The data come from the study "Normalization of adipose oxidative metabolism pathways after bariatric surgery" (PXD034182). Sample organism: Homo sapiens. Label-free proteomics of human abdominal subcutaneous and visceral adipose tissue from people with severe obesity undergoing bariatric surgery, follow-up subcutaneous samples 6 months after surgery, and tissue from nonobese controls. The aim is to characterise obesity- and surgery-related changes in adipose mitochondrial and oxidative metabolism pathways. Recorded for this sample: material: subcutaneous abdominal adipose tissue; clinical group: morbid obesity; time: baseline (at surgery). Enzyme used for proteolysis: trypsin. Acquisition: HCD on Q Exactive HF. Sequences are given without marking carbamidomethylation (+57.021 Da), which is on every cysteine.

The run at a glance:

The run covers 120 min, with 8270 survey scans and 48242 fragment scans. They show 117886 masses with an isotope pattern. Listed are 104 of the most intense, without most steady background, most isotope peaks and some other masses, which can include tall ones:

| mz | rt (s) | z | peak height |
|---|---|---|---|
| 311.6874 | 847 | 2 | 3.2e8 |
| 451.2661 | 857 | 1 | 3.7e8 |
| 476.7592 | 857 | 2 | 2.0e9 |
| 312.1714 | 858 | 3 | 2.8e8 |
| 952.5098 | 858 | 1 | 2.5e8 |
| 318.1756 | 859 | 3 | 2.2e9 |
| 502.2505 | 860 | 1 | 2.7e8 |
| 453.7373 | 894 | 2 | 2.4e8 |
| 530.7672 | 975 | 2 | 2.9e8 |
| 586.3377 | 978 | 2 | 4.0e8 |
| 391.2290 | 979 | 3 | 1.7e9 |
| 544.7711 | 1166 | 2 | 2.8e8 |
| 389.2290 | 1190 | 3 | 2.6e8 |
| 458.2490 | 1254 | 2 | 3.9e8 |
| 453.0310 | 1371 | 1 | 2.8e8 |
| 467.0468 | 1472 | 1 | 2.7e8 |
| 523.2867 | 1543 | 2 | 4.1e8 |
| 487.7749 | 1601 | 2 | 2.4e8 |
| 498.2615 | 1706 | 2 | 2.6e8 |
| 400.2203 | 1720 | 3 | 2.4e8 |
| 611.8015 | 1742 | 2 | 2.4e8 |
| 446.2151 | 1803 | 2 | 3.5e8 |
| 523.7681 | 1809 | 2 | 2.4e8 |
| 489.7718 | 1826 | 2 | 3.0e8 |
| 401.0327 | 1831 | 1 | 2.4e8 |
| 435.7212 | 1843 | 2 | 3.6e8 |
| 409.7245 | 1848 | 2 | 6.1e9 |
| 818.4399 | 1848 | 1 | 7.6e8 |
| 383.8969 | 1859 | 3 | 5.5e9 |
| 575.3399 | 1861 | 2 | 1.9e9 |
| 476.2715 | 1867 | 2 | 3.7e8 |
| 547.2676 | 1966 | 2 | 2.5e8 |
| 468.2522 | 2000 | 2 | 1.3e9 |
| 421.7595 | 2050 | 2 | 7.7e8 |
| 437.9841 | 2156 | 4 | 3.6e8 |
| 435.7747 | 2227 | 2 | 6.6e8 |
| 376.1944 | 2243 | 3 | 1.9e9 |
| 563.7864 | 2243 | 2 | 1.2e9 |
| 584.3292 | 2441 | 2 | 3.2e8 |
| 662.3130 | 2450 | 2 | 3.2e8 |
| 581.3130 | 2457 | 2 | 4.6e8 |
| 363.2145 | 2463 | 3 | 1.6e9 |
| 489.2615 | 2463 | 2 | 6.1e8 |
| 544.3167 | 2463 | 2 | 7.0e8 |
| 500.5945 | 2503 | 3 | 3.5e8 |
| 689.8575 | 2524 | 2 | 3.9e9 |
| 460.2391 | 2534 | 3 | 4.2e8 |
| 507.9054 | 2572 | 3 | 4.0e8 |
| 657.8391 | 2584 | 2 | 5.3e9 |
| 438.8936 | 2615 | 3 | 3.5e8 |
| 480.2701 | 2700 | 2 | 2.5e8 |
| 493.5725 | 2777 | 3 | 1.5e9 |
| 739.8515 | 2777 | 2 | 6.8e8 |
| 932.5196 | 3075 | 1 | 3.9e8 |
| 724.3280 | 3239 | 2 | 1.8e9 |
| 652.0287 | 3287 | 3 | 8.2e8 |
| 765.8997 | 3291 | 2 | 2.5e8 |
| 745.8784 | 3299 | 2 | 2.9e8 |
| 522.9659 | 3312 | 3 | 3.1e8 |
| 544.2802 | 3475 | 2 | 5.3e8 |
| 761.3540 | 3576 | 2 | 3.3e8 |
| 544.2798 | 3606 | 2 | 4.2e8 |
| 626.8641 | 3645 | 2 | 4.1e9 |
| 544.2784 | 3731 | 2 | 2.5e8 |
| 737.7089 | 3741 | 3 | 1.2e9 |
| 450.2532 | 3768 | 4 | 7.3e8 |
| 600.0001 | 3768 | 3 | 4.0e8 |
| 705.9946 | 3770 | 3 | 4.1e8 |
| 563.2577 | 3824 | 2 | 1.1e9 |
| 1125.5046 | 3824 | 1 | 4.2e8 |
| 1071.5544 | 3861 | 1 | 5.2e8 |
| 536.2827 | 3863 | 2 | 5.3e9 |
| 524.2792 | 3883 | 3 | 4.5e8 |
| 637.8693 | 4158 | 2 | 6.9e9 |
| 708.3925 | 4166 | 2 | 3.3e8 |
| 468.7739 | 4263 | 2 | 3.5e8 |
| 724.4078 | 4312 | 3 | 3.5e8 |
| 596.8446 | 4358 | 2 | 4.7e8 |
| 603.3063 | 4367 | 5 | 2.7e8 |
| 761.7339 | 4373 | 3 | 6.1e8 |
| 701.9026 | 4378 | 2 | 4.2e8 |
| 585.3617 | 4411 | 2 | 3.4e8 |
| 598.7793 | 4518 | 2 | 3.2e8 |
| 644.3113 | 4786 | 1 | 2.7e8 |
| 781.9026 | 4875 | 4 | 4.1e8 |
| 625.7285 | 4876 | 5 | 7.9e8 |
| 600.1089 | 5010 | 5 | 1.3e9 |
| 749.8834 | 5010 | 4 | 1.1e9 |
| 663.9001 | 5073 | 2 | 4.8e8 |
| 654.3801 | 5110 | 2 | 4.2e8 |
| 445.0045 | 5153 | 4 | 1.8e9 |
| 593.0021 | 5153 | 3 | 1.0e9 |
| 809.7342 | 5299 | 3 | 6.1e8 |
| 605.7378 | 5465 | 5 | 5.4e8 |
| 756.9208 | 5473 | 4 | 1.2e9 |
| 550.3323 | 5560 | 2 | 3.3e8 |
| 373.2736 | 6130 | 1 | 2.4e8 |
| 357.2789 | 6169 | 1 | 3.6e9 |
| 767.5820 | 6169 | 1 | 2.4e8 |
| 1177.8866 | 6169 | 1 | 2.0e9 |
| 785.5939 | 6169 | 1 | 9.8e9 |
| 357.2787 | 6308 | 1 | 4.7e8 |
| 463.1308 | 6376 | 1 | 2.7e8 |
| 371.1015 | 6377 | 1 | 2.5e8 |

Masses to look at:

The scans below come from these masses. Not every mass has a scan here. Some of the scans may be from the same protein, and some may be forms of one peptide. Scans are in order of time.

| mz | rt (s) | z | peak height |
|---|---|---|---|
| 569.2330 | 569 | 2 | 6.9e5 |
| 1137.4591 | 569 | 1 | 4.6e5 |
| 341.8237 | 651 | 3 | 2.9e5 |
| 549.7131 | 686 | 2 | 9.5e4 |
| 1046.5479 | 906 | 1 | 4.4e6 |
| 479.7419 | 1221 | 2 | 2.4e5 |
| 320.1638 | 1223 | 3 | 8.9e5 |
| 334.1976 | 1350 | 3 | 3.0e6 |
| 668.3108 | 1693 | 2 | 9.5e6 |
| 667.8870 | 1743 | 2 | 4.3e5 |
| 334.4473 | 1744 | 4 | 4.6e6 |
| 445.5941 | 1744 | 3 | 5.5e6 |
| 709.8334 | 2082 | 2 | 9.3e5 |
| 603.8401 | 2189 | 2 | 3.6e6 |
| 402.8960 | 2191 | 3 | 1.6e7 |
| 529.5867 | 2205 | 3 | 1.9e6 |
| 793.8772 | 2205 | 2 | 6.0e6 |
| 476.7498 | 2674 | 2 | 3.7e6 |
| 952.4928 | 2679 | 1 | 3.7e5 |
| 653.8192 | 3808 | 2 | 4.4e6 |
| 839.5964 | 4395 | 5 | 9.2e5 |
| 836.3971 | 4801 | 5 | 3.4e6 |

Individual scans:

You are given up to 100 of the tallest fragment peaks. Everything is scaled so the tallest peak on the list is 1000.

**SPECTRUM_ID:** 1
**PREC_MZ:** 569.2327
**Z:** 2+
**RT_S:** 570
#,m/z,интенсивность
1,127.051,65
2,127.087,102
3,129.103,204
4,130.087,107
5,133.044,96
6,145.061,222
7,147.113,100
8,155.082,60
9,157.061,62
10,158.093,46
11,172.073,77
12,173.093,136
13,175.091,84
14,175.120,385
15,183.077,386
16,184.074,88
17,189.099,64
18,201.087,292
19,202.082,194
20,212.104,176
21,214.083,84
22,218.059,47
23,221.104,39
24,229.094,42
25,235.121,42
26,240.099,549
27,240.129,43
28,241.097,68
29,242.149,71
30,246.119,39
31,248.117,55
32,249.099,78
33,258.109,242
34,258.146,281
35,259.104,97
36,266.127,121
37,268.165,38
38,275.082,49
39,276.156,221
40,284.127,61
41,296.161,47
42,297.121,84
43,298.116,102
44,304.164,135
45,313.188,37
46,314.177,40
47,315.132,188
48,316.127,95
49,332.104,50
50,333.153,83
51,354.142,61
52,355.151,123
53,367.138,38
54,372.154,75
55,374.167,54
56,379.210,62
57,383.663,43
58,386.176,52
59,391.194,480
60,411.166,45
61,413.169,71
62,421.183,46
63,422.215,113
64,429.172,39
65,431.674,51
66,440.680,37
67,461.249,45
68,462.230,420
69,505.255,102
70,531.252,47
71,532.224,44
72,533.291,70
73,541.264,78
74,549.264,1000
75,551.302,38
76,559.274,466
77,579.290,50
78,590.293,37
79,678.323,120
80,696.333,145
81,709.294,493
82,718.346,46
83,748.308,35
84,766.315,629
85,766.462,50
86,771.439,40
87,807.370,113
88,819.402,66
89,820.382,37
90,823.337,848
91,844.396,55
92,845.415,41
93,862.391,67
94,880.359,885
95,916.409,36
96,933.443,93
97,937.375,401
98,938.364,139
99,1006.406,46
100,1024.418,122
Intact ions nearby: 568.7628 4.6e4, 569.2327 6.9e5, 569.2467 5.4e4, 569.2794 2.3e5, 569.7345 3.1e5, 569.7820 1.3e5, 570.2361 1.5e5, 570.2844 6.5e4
Annotation:
mz,ion
549.26,y(5)
880.36,y(9)
823.34,y(8)
766.32,y(7)
240.10,b(3)-H2O
709.29,y(6)
391.19,y(3)
462.23,y(4)
937.38,y(10)
183.08,b(2)-H2O
175.12,y(1)
201.09,b(2)
258.11,b(3)
145.06,internal-SG
202.08,internal-SGG
315.13,b(4)
173.09,a(2)
304.16,y(2)
355.15,y(6)++
1024.42,y(11)
259.10,internal-SGGG
133.04,imm C(cam)
184.07,internal-SGG-H2O
297.12,b(4)-H2O
172.07,internal-GGG
372.15,b(5)
127.05,internal-SG-H2O
354.14,b(5)-H2O
374.17,y(3)-NH3
431.67,y(9)-H2O++
332.10,internal-GGGC
275.08,internal-GGC
218.06,internal-GC
531.25,y(5)-H2O
1006.41,y(11)-H2O
158.09,y(1)-NH3
411.17,b(6)-H2O
383.66,y(7)++
229.09,internal-GGGG
429.17,b(6)
440.68,y(9)++
748.31,y(7)-H2O
Best match: [Acetyl]-ASGGGGCSASER
Reliability: confident, 99%

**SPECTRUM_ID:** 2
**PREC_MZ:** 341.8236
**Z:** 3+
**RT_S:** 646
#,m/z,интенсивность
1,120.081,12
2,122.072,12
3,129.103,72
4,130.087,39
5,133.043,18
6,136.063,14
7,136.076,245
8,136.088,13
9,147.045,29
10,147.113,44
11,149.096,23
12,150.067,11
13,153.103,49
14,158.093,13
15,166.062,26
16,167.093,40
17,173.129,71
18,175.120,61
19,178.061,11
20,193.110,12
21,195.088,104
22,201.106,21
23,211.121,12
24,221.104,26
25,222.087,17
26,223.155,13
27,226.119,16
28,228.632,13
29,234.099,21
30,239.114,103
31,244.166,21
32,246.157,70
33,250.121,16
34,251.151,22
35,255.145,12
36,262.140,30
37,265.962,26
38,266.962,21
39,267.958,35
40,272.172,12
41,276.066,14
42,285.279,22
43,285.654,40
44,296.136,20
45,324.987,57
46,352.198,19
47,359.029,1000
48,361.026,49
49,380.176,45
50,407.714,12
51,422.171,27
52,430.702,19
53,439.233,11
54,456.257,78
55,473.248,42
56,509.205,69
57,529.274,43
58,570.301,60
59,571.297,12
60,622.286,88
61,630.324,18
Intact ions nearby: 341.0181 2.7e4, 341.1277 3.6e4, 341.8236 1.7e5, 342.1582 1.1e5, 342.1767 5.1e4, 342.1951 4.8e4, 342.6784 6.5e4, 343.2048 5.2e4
Annotation:
mz,ion
136.08,imm Y
622.29,y(5)
129.10,y(1)-H2O
509.21,y(4)
380.18,y(6)++
147.11,y(1)
130.09,y(1)-NH3
262.14,y(2)
422.17,y(3)
430.70,y(7)++
133.04,imm C(cam)
Best match: YTHLSCDK
Reliability: confident, 99%

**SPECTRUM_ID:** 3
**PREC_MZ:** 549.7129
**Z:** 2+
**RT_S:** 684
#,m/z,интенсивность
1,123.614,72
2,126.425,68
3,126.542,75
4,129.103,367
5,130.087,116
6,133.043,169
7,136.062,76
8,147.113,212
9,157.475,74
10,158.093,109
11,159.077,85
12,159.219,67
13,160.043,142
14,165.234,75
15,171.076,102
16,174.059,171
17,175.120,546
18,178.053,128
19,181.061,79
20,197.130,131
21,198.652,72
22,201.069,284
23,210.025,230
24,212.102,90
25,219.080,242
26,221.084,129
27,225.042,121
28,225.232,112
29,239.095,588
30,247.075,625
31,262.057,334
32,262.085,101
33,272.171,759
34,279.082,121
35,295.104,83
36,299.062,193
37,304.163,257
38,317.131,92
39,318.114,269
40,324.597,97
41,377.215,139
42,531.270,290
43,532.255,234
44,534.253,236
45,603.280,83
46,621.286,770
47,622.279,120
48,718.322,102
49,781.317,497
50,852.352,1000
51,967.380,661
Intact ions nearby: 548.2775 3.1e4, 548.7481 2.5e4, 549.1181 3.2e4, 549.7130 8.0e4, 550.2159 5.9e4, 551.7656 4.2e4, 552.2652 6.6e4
Annotation:
mz,ion
852.35,y(7)
621.29,y(5)
967.38,y(8)
247.08,b(2)
175.12,y(1)
781.32,y(6)
318.11,b(3)
304.16,y(2)
219.08,a(2)
534.25,y(4)
133.04,imm C(cam)
158.09,y(1)-NH3
603.28,y(5)-H2O
Best match: MDACSTEER
Reliability: confident, 99%

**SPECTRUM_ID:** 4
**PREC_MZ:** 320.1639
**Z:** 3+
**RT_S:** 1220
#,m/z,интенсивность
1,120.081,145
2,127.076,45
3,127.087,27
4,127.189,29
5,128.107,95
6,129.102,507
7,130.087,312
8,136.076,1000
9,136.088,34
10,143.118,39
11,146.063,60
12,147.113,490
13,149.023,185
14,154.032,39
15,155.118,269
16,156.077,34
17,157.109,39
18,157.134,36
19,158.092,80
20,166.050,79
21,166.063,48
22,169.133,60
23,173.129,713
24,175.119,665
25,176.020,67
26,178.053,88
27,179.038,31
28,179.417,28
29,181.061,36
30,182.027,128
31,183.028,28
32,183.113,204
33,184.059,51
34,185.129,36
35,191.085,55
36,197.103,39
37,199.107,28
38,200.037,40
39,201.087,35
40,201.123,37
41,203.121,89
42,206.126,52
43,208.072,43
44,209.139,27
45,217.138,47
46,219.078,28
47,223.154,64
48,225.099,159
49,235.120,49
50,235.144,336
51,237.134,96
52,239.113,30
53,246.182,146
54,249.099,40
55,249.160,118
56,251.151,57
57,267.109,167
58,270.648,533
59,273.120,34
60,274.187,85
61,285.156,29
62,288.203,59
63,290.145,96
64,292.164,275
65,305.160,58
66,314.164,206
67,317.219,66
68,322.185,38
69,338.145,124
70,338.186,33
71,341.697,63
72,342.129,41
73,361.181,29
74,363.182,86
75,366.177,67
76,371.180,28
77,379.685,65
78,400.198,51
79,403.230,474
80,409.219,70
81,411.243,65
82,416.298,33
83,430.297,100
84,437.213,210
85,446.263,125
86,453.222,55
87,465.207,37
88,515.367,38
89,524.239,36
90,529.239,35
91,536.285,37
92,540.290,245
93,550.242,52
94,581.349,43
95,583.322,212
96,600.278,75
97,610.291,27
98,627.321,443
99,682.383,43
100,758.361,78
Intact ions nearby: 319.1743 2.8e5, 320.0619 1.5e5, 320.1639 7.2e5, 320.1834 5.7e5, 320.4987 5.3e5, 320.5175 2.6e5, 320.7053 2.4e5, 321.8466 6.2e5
Annotation:
mz,ion
173.13,a(2)
175.12,y(1)
270.65,y(4)++
403.23,y(3)
627.32,y(5)
540.29,y(4)
314.16,y(5)++
183.11,b(2)-H2O
290.15,y(2)
158.09,y(1)-NH3
758.36,y(6)
366.18,internal-HLD
379.69,y(6)++
305.16,y(5)-H2O++
157.11,y(1)-H2O
201.12,b(2)
273.12,y(2)-NH3
610.29,y(5)-NH3
Best match: TVMSHLDR
Reliability: confident, 99%

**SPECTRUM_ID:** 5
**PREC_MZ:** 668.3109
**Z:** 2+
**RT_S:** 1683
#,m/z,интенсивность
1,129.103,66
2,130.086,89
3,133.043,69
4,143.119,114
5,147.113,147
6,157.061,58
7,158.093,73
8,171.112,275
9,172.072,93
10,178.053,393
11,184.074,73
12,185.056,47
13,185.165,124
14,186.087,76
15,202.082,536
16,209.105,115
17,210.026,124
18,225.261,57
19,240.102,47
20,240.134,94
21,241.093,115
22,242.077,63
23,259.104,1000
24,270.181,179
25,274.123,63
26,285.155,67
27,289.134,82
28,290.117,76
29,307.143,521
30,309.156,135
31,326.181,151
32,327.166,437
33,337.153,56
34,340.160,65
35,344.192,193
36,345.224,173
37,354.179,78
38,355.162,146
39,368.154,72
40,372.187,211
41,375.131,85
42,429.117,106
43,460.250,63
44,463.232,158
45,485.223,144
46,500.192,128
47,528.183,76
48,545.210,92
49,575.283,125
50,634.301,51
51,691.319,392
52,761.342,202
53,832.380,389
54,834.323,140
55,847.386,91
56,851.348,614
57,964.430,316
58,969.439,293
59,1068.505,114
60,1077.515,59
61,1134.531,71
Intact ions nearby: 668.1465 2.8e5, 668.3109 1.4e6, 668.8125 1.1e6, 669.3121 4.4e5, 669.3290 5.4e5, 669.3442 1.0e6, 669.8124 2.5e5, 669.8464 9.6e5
Annotation:
mz,ion
259.10,b(3)
851.35,y(8)
202.08,b(2)
307.14,y(2)
691.32,y(7)
964.43,y(9)
171.11,internal-GL
372.19,b(4)
344.19,a(4)
463.23,y(4)
147.11,y(1)
355.16,b(4)-NH3
834.32,y(8)-NH3
241.09,b(3)-H2O
143.12,internal-GL-CO
172.07,internal-NG
130.09,y(1)-NH3
289.13,y(2)-H2O
354.18,b(4)-H2O
290.12,y(2)-NH3
184.07,b(2)-H2O
1134.53,y(11)
133.04,imm C(cam)
285.16,internal-NGL
129.10,y(1)-H2O
274.12,internal-IC
242.08,b(3)-NH3
1077.52,y(10)
634.30,y(6)
185.06,b(2)-NH3
Best match: SNGLICGGNGVCK
Reliability: confident, 99%

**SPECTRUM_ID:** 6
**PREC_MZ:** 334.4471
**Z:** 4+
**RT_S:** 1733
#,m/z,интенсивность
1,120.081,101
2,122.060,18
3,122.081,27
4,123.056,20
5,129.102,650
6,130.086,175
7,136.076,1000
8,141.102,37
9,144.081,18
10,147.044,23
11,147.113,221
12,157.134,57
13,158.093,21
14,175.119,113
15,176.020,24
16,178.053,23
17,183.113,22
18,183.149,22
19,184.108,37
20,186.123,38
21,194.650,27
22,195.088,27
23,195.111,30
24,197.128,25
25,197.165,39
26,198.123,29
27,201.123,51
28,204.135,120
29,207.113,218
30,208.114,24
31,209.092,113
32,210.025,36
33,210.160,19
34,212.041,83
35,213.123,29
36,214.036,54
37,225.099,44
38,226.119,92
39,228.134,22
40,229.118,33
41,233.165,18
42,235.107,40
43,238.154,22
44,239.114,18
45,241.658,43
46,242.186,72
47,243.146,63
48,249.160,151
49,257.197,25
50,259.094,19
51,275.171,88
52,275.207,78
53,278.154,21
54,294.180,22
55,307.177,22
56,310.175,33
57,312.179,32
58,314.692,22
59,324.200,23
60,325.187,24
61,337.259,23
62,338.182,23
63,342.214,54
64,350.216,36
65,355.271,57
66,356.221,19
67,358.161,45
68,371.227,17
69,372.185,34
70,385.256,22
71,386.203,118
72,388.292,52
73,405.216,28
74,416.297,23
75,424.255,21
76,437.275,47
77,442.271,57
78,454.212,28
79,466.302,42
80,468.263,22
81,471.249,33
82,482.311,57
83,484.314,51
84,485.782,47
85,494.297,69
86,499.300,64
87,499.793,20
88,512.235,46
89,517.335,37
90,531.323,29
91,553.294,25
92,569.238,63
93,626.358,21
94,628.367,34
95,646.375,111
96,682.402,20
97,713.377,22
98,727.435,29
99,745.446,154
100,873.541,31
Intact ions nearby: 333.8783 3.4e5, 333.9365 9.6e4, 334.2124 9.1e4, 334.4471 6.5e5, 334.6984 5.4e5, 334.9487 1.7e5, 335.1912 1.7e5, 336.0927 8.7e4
Annotation:
mz,ion
136.08,imm Y
129.10,y(1)-H2O
147.11,y(1)
207.11,a(2)
130.09,y(1)-NH3
745.45,y(6)
646.38,y(5)
275.21,y(2)
494.30,y(8)++
342.21,internal-NKV
388.29,y(3)
437.28,y(7)++
485.78,y(8)-NH3++
358.16,internal-VEE
235.11,b(2)
517.34,y(4)
628.37,y(5)-H2O
873.54,y(7)
727.44,y(6)-H2O
194.65,y(3)++
257.20,y(2)-H2O
371.23,internal-ELK
Best match: AYINKVEELKK
Reliability: confident, 99%

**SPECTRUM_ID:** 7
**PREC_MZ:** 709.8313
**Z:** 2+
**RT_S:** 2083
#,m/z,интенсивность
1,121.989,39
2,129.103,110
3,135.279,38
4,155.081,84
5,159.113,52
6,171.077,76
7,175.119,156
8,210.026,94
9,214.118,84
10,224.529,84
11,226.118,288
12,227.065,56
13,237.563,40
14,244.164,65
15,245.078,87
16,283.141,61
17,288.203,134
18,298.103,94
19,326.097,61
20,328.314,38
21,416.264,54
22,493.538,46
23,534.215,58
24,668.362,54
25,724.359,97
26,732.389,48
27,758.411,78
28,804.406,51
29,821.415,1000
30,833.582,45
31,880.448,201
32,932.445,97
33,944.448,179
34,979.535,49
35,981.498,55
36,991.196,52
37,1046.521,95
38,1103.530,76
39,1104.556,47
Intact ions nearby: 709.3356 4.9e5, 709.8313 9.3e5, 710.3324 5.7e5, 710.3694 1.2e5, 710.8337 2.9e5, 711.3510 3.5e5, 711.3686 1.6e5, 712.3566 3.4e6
Annotation:
mz,ion
821.42,y(7)
226.12,internal-PQ
175.12,y(1)
288.20,y(2)
932.45,y(8)-NH3
724.36,y(6)
1046.52,y(9)
298.10,b(3)-H2O
245.08,b(2)
155.08,internal-GP
1103.53,y(10)
283.14,internal-GPQ
534.22,internal-PGSYE
227.07,b(2)-H2O
Best match: EDAGPQPGSYEIR
Reliability: confident, 99%

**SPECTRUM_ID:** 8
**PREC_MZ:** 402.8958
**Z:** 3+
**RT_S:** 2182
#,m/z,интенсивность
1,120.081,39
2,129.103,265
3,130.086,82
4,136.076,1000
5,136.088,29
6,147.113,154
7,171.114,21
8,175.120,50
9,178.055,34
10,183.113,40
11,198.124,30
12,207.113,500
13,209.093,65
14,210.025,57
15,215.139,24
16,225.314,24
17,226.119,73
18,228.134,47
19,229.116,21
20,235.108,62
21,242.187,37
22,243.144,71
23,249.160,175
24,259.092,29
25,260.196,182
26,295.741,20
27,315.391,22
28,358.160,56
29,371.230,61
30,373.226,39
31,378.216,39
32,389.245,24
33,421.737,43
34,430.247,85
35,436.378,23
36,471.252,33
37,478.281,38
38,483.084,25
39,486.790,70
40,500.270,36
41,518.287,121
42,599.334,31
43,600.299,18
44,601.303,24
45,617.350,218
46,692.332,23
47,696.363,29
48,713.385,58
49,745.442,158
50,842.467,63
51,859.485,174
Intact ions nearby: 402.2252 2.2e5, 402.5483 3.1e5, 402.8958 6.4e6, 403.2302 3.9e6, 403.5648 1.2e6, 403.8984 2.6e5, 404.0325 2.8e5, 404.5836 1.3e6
Compared with scan 6, the neutral mass is about 128.09 Da lighter. Shared peaks include that scan's b(2) and y(1). Shifted by that mass, divided by the ion's charge: scan 6's y(3) to 260.20 (y(2) here), y(5) to 518.29 (y(4) here), y(6) to 617.35 (y(5) here), y(7) to 745.44 (y(6) here), y(7)++ to 373.23 (y(6)++ here).
Annotation:
mz,ion
136.08,imm Y
207.11,a(2)
129.10,y(1)-H2O
617.35,y(5)
260.20,y(2)
859.49,y(7)
745.44,y(6)
147.11,y(1)
518.29,y(4)
430.25,y(7)++
130.09,y(1)-NH3
243.14,internal-NK
486.79,y(8)++
842.47,y(7)-NH3
235.11,b(2)
371.23,y(3)-H2O
358.16,internal-VEE
228.13,internal-IN
421.74,y(7)-NH3++
373.23,y(6)++
478.28,y(8)-NH3++
242.19,y(2)-H2O
500.27,y(4)-H2O
599.33,y(5)-H2O
259.09,internal-EE
229.12,internal-VE
Best match: AYINKVEELK
Reliability: confident, 99%

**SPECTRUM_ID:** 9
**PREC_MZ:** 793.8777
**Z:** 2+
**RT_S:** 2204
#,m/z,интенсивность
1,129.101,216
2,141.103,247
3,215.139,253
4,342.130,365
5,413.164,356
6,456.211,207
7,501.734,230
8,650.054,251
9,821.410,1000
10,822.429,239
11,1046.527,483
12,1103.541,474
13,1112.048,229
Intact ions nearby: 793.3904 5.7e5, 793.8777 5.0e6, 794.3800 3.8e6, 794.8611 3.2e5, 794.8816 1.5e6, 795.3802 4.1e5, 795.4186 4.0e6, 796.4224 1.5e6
Compared with scan 7, the neutral mass is about 168.09 Da heavier. Shared peaks include scan 7's y(7), y(9) and y(10). Shifted by that mass: scan 7's b(2) to 413.16 (b(4) here).
Annotation:
mz,ion
821.41,y(7)
1046.53,y(9)
1103.54,y(10)
342.13,internal-PED
413.16,b(4)
141.10,a(2)
Best match: APEDAGPQPGSYEIR
Reliability: probable, 90%

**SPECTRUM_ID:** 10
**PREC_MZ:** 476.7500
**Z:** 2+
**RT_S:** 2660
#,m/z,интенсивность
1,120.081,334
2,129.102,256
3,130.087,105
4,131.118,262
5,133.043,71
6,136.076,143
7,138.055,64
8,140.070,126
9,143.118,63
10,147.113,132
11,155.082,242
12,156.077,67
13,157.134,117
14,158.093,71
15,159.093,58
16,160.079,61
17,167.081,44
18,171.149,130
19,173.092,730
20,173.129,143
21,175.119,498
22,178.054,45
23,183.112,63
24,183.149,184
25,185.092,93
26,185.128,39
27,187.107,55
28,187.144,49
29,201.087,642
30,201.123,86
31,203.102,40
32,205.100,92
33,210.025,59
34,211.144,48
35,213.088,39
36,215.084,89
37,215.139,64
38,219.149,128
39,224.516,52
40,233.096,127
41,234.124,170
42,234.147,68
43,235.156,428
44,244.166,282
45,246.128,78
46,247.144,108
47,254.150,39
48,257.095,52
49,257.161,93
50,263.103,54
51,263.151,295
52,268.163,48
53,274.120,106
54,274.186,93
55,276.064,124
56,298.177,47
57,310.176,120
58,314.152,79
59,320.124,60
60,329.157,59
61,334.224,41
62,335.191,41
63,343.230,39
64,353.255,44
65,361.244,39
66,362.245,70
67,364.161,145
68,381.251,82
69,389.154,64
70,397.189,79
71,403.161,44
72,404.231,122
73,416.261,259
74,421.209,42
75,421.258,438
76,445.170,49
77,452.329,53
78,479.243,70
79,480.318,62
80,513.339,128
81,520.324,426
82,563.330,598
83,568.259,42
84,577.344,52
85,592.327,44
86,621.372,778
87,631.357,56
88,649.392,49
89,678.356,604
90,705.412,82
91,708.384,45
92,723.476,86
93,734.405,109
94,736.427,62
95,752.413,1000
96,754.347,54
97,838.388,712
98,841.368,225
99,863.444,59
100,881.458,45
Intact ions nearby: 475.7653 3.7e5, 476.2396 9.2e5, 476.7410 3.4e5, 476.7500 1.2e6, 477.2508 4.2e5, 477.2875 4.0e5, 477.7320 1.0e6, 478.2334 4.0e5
Annotation:
mz,ion
752.41,y(6)
621.37,y(5)
173.09,a(2)
201.09,b(2)
175.12,y(1)
421.26,y(3)
520.32,y(4)
120.08,imm F
404.23,y(3)-NH3
734.41,y(6)-H2O
257.16,y(2)-NH3
274.19,y(2)
158.09,y(1)-NH3
863.44,y(7)-H2O
881.46,y(7)
Best match: AEMTVFVR
Reliability: confident, 99%

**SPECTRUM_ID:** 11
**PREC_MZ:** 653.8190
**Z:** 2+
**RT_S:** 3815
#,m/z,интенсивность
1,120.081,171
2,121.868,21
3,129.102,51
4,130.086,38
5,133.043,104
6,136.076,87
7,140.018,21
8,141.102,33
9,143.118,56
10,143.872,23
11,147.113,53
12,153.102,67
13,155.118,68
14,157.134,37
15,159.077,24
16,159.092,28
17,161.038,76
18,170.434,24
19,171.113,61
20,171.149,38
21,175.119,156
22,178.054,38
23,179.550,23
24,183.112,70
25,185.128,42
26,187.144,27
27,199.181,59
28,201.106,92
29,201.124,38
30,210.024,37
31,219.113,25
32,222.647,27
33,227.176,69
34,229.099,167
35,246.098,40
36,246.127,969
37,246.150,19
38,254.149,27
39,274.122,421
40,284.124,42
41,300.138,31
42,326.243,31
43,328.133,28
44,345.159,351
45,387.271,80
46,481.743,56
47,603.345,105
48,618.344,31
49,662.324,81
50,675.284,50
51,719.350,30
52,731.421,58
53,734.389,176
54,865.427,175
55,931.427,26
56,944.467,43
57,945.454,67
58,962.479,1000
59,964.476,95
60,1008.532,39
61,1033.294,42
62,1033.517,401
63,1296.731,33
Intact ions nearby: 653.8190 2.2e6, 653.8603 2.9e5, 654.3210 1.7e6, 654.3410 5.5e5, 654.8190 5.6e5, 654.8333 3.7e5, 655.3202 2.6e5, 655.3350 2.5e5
Annotation:
mz,ion
962.48,y(8)
246.13,a(2)
274.12,b(2)
1033.52,y(9)
345.16,b(3)
734.39,y(6)
865.43,y(7)
229.10,internal-PM
175.12,y(1)
603.35,y(5)
133.04,a(1)
201.11,internal-PM-CO
387.27,y(3)
945.45,y(8)-NH3
481.74,y(8)++
675.28,internal-PMMSEV
944.47,y(8)-H2O
185.13,internal-LA
157.13,internal-LA-CO
300.14,internal-APM
Best match: CLAPMMSEVIR
Reliability: confident, 99%

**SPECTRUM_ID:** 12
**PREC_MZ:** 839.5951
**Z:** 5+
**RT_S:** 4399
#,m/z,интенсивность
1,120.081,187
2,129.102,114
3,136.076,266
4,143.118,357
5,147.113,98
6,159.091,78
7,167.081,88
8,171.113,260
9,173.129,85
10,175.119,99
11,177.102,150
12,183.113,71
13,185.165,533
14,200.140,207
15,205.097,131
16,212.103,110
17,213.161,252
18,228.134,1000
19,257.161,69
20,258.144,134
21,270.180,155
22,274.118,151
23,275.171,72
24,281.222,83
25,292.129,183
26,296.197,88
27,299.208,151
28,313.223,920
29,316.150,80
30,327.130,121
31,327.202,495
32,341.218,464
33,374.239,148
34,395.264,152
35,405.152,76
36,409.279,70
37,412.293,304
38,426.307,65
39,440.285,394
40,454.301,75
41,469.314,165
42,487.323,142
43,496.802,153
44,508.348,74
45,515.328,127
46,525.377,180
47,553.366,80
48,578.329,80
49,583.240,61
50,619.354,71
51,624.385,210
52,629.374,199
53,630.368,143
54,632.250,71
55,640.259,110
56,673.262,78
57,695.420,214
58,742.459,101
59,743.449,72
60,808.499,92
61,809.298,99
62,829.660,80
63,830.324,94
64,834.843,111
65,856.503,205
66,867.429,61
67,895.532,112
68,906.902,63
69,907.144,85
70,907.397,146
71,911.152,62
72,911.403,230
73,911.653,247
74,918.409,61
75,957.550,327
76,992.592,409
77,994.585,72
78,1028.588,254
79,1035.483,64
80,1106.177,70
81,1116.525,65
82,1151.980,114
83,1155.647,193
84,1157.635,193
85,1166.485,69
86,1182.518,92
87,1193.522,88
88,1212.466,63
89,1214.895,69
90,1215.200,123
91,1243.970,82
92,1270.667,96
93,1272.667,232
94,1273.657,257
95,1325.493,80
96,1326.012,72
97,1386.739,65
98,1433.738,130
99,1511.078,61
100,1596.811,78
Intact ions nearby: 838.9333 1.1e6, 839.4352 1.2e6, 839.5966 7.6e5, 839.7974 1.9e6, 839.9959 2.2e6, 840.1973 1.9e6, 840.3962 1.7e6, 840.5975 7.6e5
Annotation:
mz,ion
228.13,b(3)
313.22,a(4)
327.20,internal-GGIV
341.22,b(4)
992.59,y(9)
440.29,b(5)
143.12,a(2)
412.29,a(5)
136.08,imm Y
171.11,b(2)
695.42,y(6)
624.39,y(5)
200.14,a(3)
1155.65,y(10)
525.38,a(6)
469.31,y(4)-H2O
270.18,internal-GIV
496.80,y(9)++
374.24,y(3)
907.40,y(22)+++
487.32,y(4)
258.14,y(2)-NH3
1433.74,y(12)
327.13,internal-PND
129.10,y(1)-H2O
895.53,y(8)
147.11,y(1)
1270.67,y(11)
808.50,y(7)
578.33,y(10)++
553.37,b(6)
1596.81,y(13)
275.17,y(2)
619.35,internal-PSIAHL
257.16,y(2)-H2O
1116.53,y(18)++
867.43,y(14)++
Best match: LGGIVLPNDGQCHLENNMYTM[Oxidation]SHYYDYPSIAHLVQK
Reliability: probable, 90%
Not ruled out: LGGIVLPNDGQCHLENNM[Oxidation]YTMSHYYDYPSIAHLVQK, unlikely, 10%
These differ only in where the modification sits.

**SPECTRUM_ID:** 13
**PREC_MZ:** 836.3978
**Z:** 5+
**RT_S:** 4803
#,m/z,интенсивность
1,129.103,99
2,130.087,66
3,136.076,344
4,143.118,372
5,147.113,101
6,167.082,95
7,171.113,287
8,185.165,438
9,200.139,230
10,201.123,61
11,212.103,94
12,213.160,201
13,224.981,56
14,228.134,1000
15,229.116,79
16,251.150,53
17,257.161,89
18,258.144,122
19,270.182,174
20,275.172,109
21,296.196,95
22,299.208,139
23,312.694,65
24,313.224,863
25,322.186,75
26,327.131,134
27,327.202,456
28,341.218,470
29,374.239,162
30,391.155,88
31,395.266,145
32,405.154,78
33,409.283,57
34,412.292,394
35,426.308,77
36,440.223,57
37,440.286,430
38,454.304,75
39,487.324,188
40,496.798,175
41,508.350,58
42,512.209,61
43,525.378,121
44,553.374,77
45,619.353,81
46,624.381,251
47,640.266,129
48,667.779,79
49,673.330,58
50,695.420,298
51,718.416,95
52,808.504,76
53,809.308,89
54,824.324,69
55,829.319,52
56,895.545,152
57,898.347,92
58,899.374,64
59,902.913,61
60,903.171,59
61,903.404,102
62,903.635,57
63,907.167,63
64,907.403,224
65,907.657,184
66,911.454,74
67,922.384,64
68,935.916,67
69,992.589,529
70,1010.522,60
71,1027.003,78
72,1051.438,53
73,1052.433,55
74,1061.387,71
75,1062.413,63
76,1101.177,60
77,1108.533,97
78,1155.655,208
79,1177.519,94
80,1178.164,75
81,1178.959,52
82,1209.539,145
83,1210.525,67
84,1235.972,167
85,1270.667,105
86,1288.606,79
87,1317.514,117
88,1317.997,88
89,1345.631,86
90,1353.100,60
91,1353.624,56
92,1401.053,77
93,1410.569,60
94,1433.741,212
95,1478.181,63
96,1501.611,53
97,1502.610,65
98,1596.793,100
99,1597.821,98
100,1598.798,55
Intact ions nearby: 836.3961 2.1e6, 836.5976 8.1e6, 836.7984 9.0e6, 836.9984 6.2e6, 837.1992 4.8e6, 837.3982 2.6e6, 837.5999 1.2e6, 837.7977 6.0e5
Compared with scan 12, this peptide measures about 15.99 Da lighter. Shared peaks include scan 12's y(7), y(8), y(9), y(9)++, y(10), y(11), y(12) and y(13). Moved by the same mass, divided by the ion's charge: that scan's y(18)++ to 1108.53.
Annotation:
mz,ion
228.13,b(3)
313.22,a(4)
992.59,y(9)
341.22,b(4)
327.20,internal-GGIV
185.17,internal-IV-CO
440.29,b(5)
412.29,a(5)
143.12,a(2)
136.08,imm Y
695.42,y(6)
171.11,b(2)
624.38,y(5)
200.14,a(3)
1433.74,y(12)
1155.66,y(10)
213.16,internal-IV
487.32,y(4)
496.80,y(9)++
270.18,internal-GIV
374.24,y(3)
895.55,y(8)
327.13,internal-PND
258.14,y(2)-NH3
525.38,a(6)
275.17,y(2)
1270.67,y(11)
147.11,y(1)
1596.79,y(13)
129.10,y(1)-H2O
1108.53,y(18)++
212.10,internal-PN
257.16,y(2)-H2O
619.35,internal-PSIAHL
1027.00,y(17)++
553.37,b(6)
808.50,y(7)
322.19,internal-IAH
130.09,y(1)-NH3
312.69,y(5)++
512.21,internal-PNDGQ
201.12,internal-SI
251.15,internal-HL
Best match: LGGIVLPNDGQCHLENNMYTMSHYYDYPSIAHLVQK
Reliability: confident, 99%

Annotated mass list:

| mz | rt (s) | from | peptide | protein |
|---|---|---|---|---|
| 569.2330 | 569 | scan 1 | [Acetyl]-ASGGGGCSASER | SNX1 |
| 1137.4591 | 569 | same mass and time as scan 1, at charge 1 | [Acetyl]-ASGGGGCSASER | SNX1 |
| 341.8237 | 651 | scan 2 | YTHLSCDK | CFI |
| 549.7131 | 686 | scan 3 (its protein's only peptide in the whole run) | MDACSTEER | SCGN (rests on one peptide) |
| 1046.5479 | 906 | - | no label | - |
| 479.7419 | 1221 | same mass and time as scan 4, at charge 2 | TVMSHLDR | PTER |
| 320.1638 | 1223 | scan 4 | TVMSHLDR | PTER |
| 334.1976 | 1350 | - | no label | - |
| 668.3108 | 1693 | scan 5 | SNGLICGGNGVCK | ITGB1 |
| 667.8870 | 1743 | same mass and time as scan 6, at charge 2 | AYINKVEELKK | DBI |
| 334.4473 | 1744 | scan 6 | AYINKVEELKK | DBI |
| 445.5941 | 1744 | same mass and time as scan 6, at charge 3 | AYINKVEELKK | DBI |
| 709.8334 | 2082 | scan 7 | EDAGPQPGSYEIR | HEBP2 |
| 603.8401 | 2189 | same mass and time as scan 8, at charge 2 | AYINKVEELK | DBI |
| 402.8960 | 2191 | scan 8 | AYINKVEELK | DBI |
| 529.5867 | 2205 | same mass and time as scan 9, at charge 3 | APEDAGPQPGSYEIR | HEBP2 |
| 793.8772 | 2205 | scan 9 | APEDAGPQPGSYEIR | HEBP2 |
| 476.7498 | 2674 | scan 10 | AEMTVFVR | HEBP2 |
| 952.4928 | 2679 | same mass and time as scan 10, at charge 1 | AEMTVFVR | HEBP2 |
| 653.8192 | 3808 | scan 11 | CLAPMMSEVIR | HADHA |
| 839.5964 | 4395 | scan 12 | LGGIVLPNDGQCHLENNMYTM[Oxidation]SHYYDYPSIAHLVQK (site uncertain) | ITGB1 |
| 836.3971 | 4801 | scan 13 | LGGIVLPNDGQCHLENNMYTMSHYYDYPSIAHLVQK | ITGB1 |

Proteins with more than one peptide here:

- Scans 5, 12 and 13: 2 peptides of Integrin beta-1 (ITGB1, P05556). These scans cover residues 290-325 and 563-575 of its 798 residues.
- Scans 6 and 8: 2 peptides of Acyl-CoA-binding protein (DBI, P07108). These scans cover residues 73-83 of its 87 residues.
- Scans 7, 9 and 10: 3 peptides of Heme-binding protein 2 (HEBP2, Q9Y5Z4). These scans cover residues 27-41 and 133-140 of its 205 residues.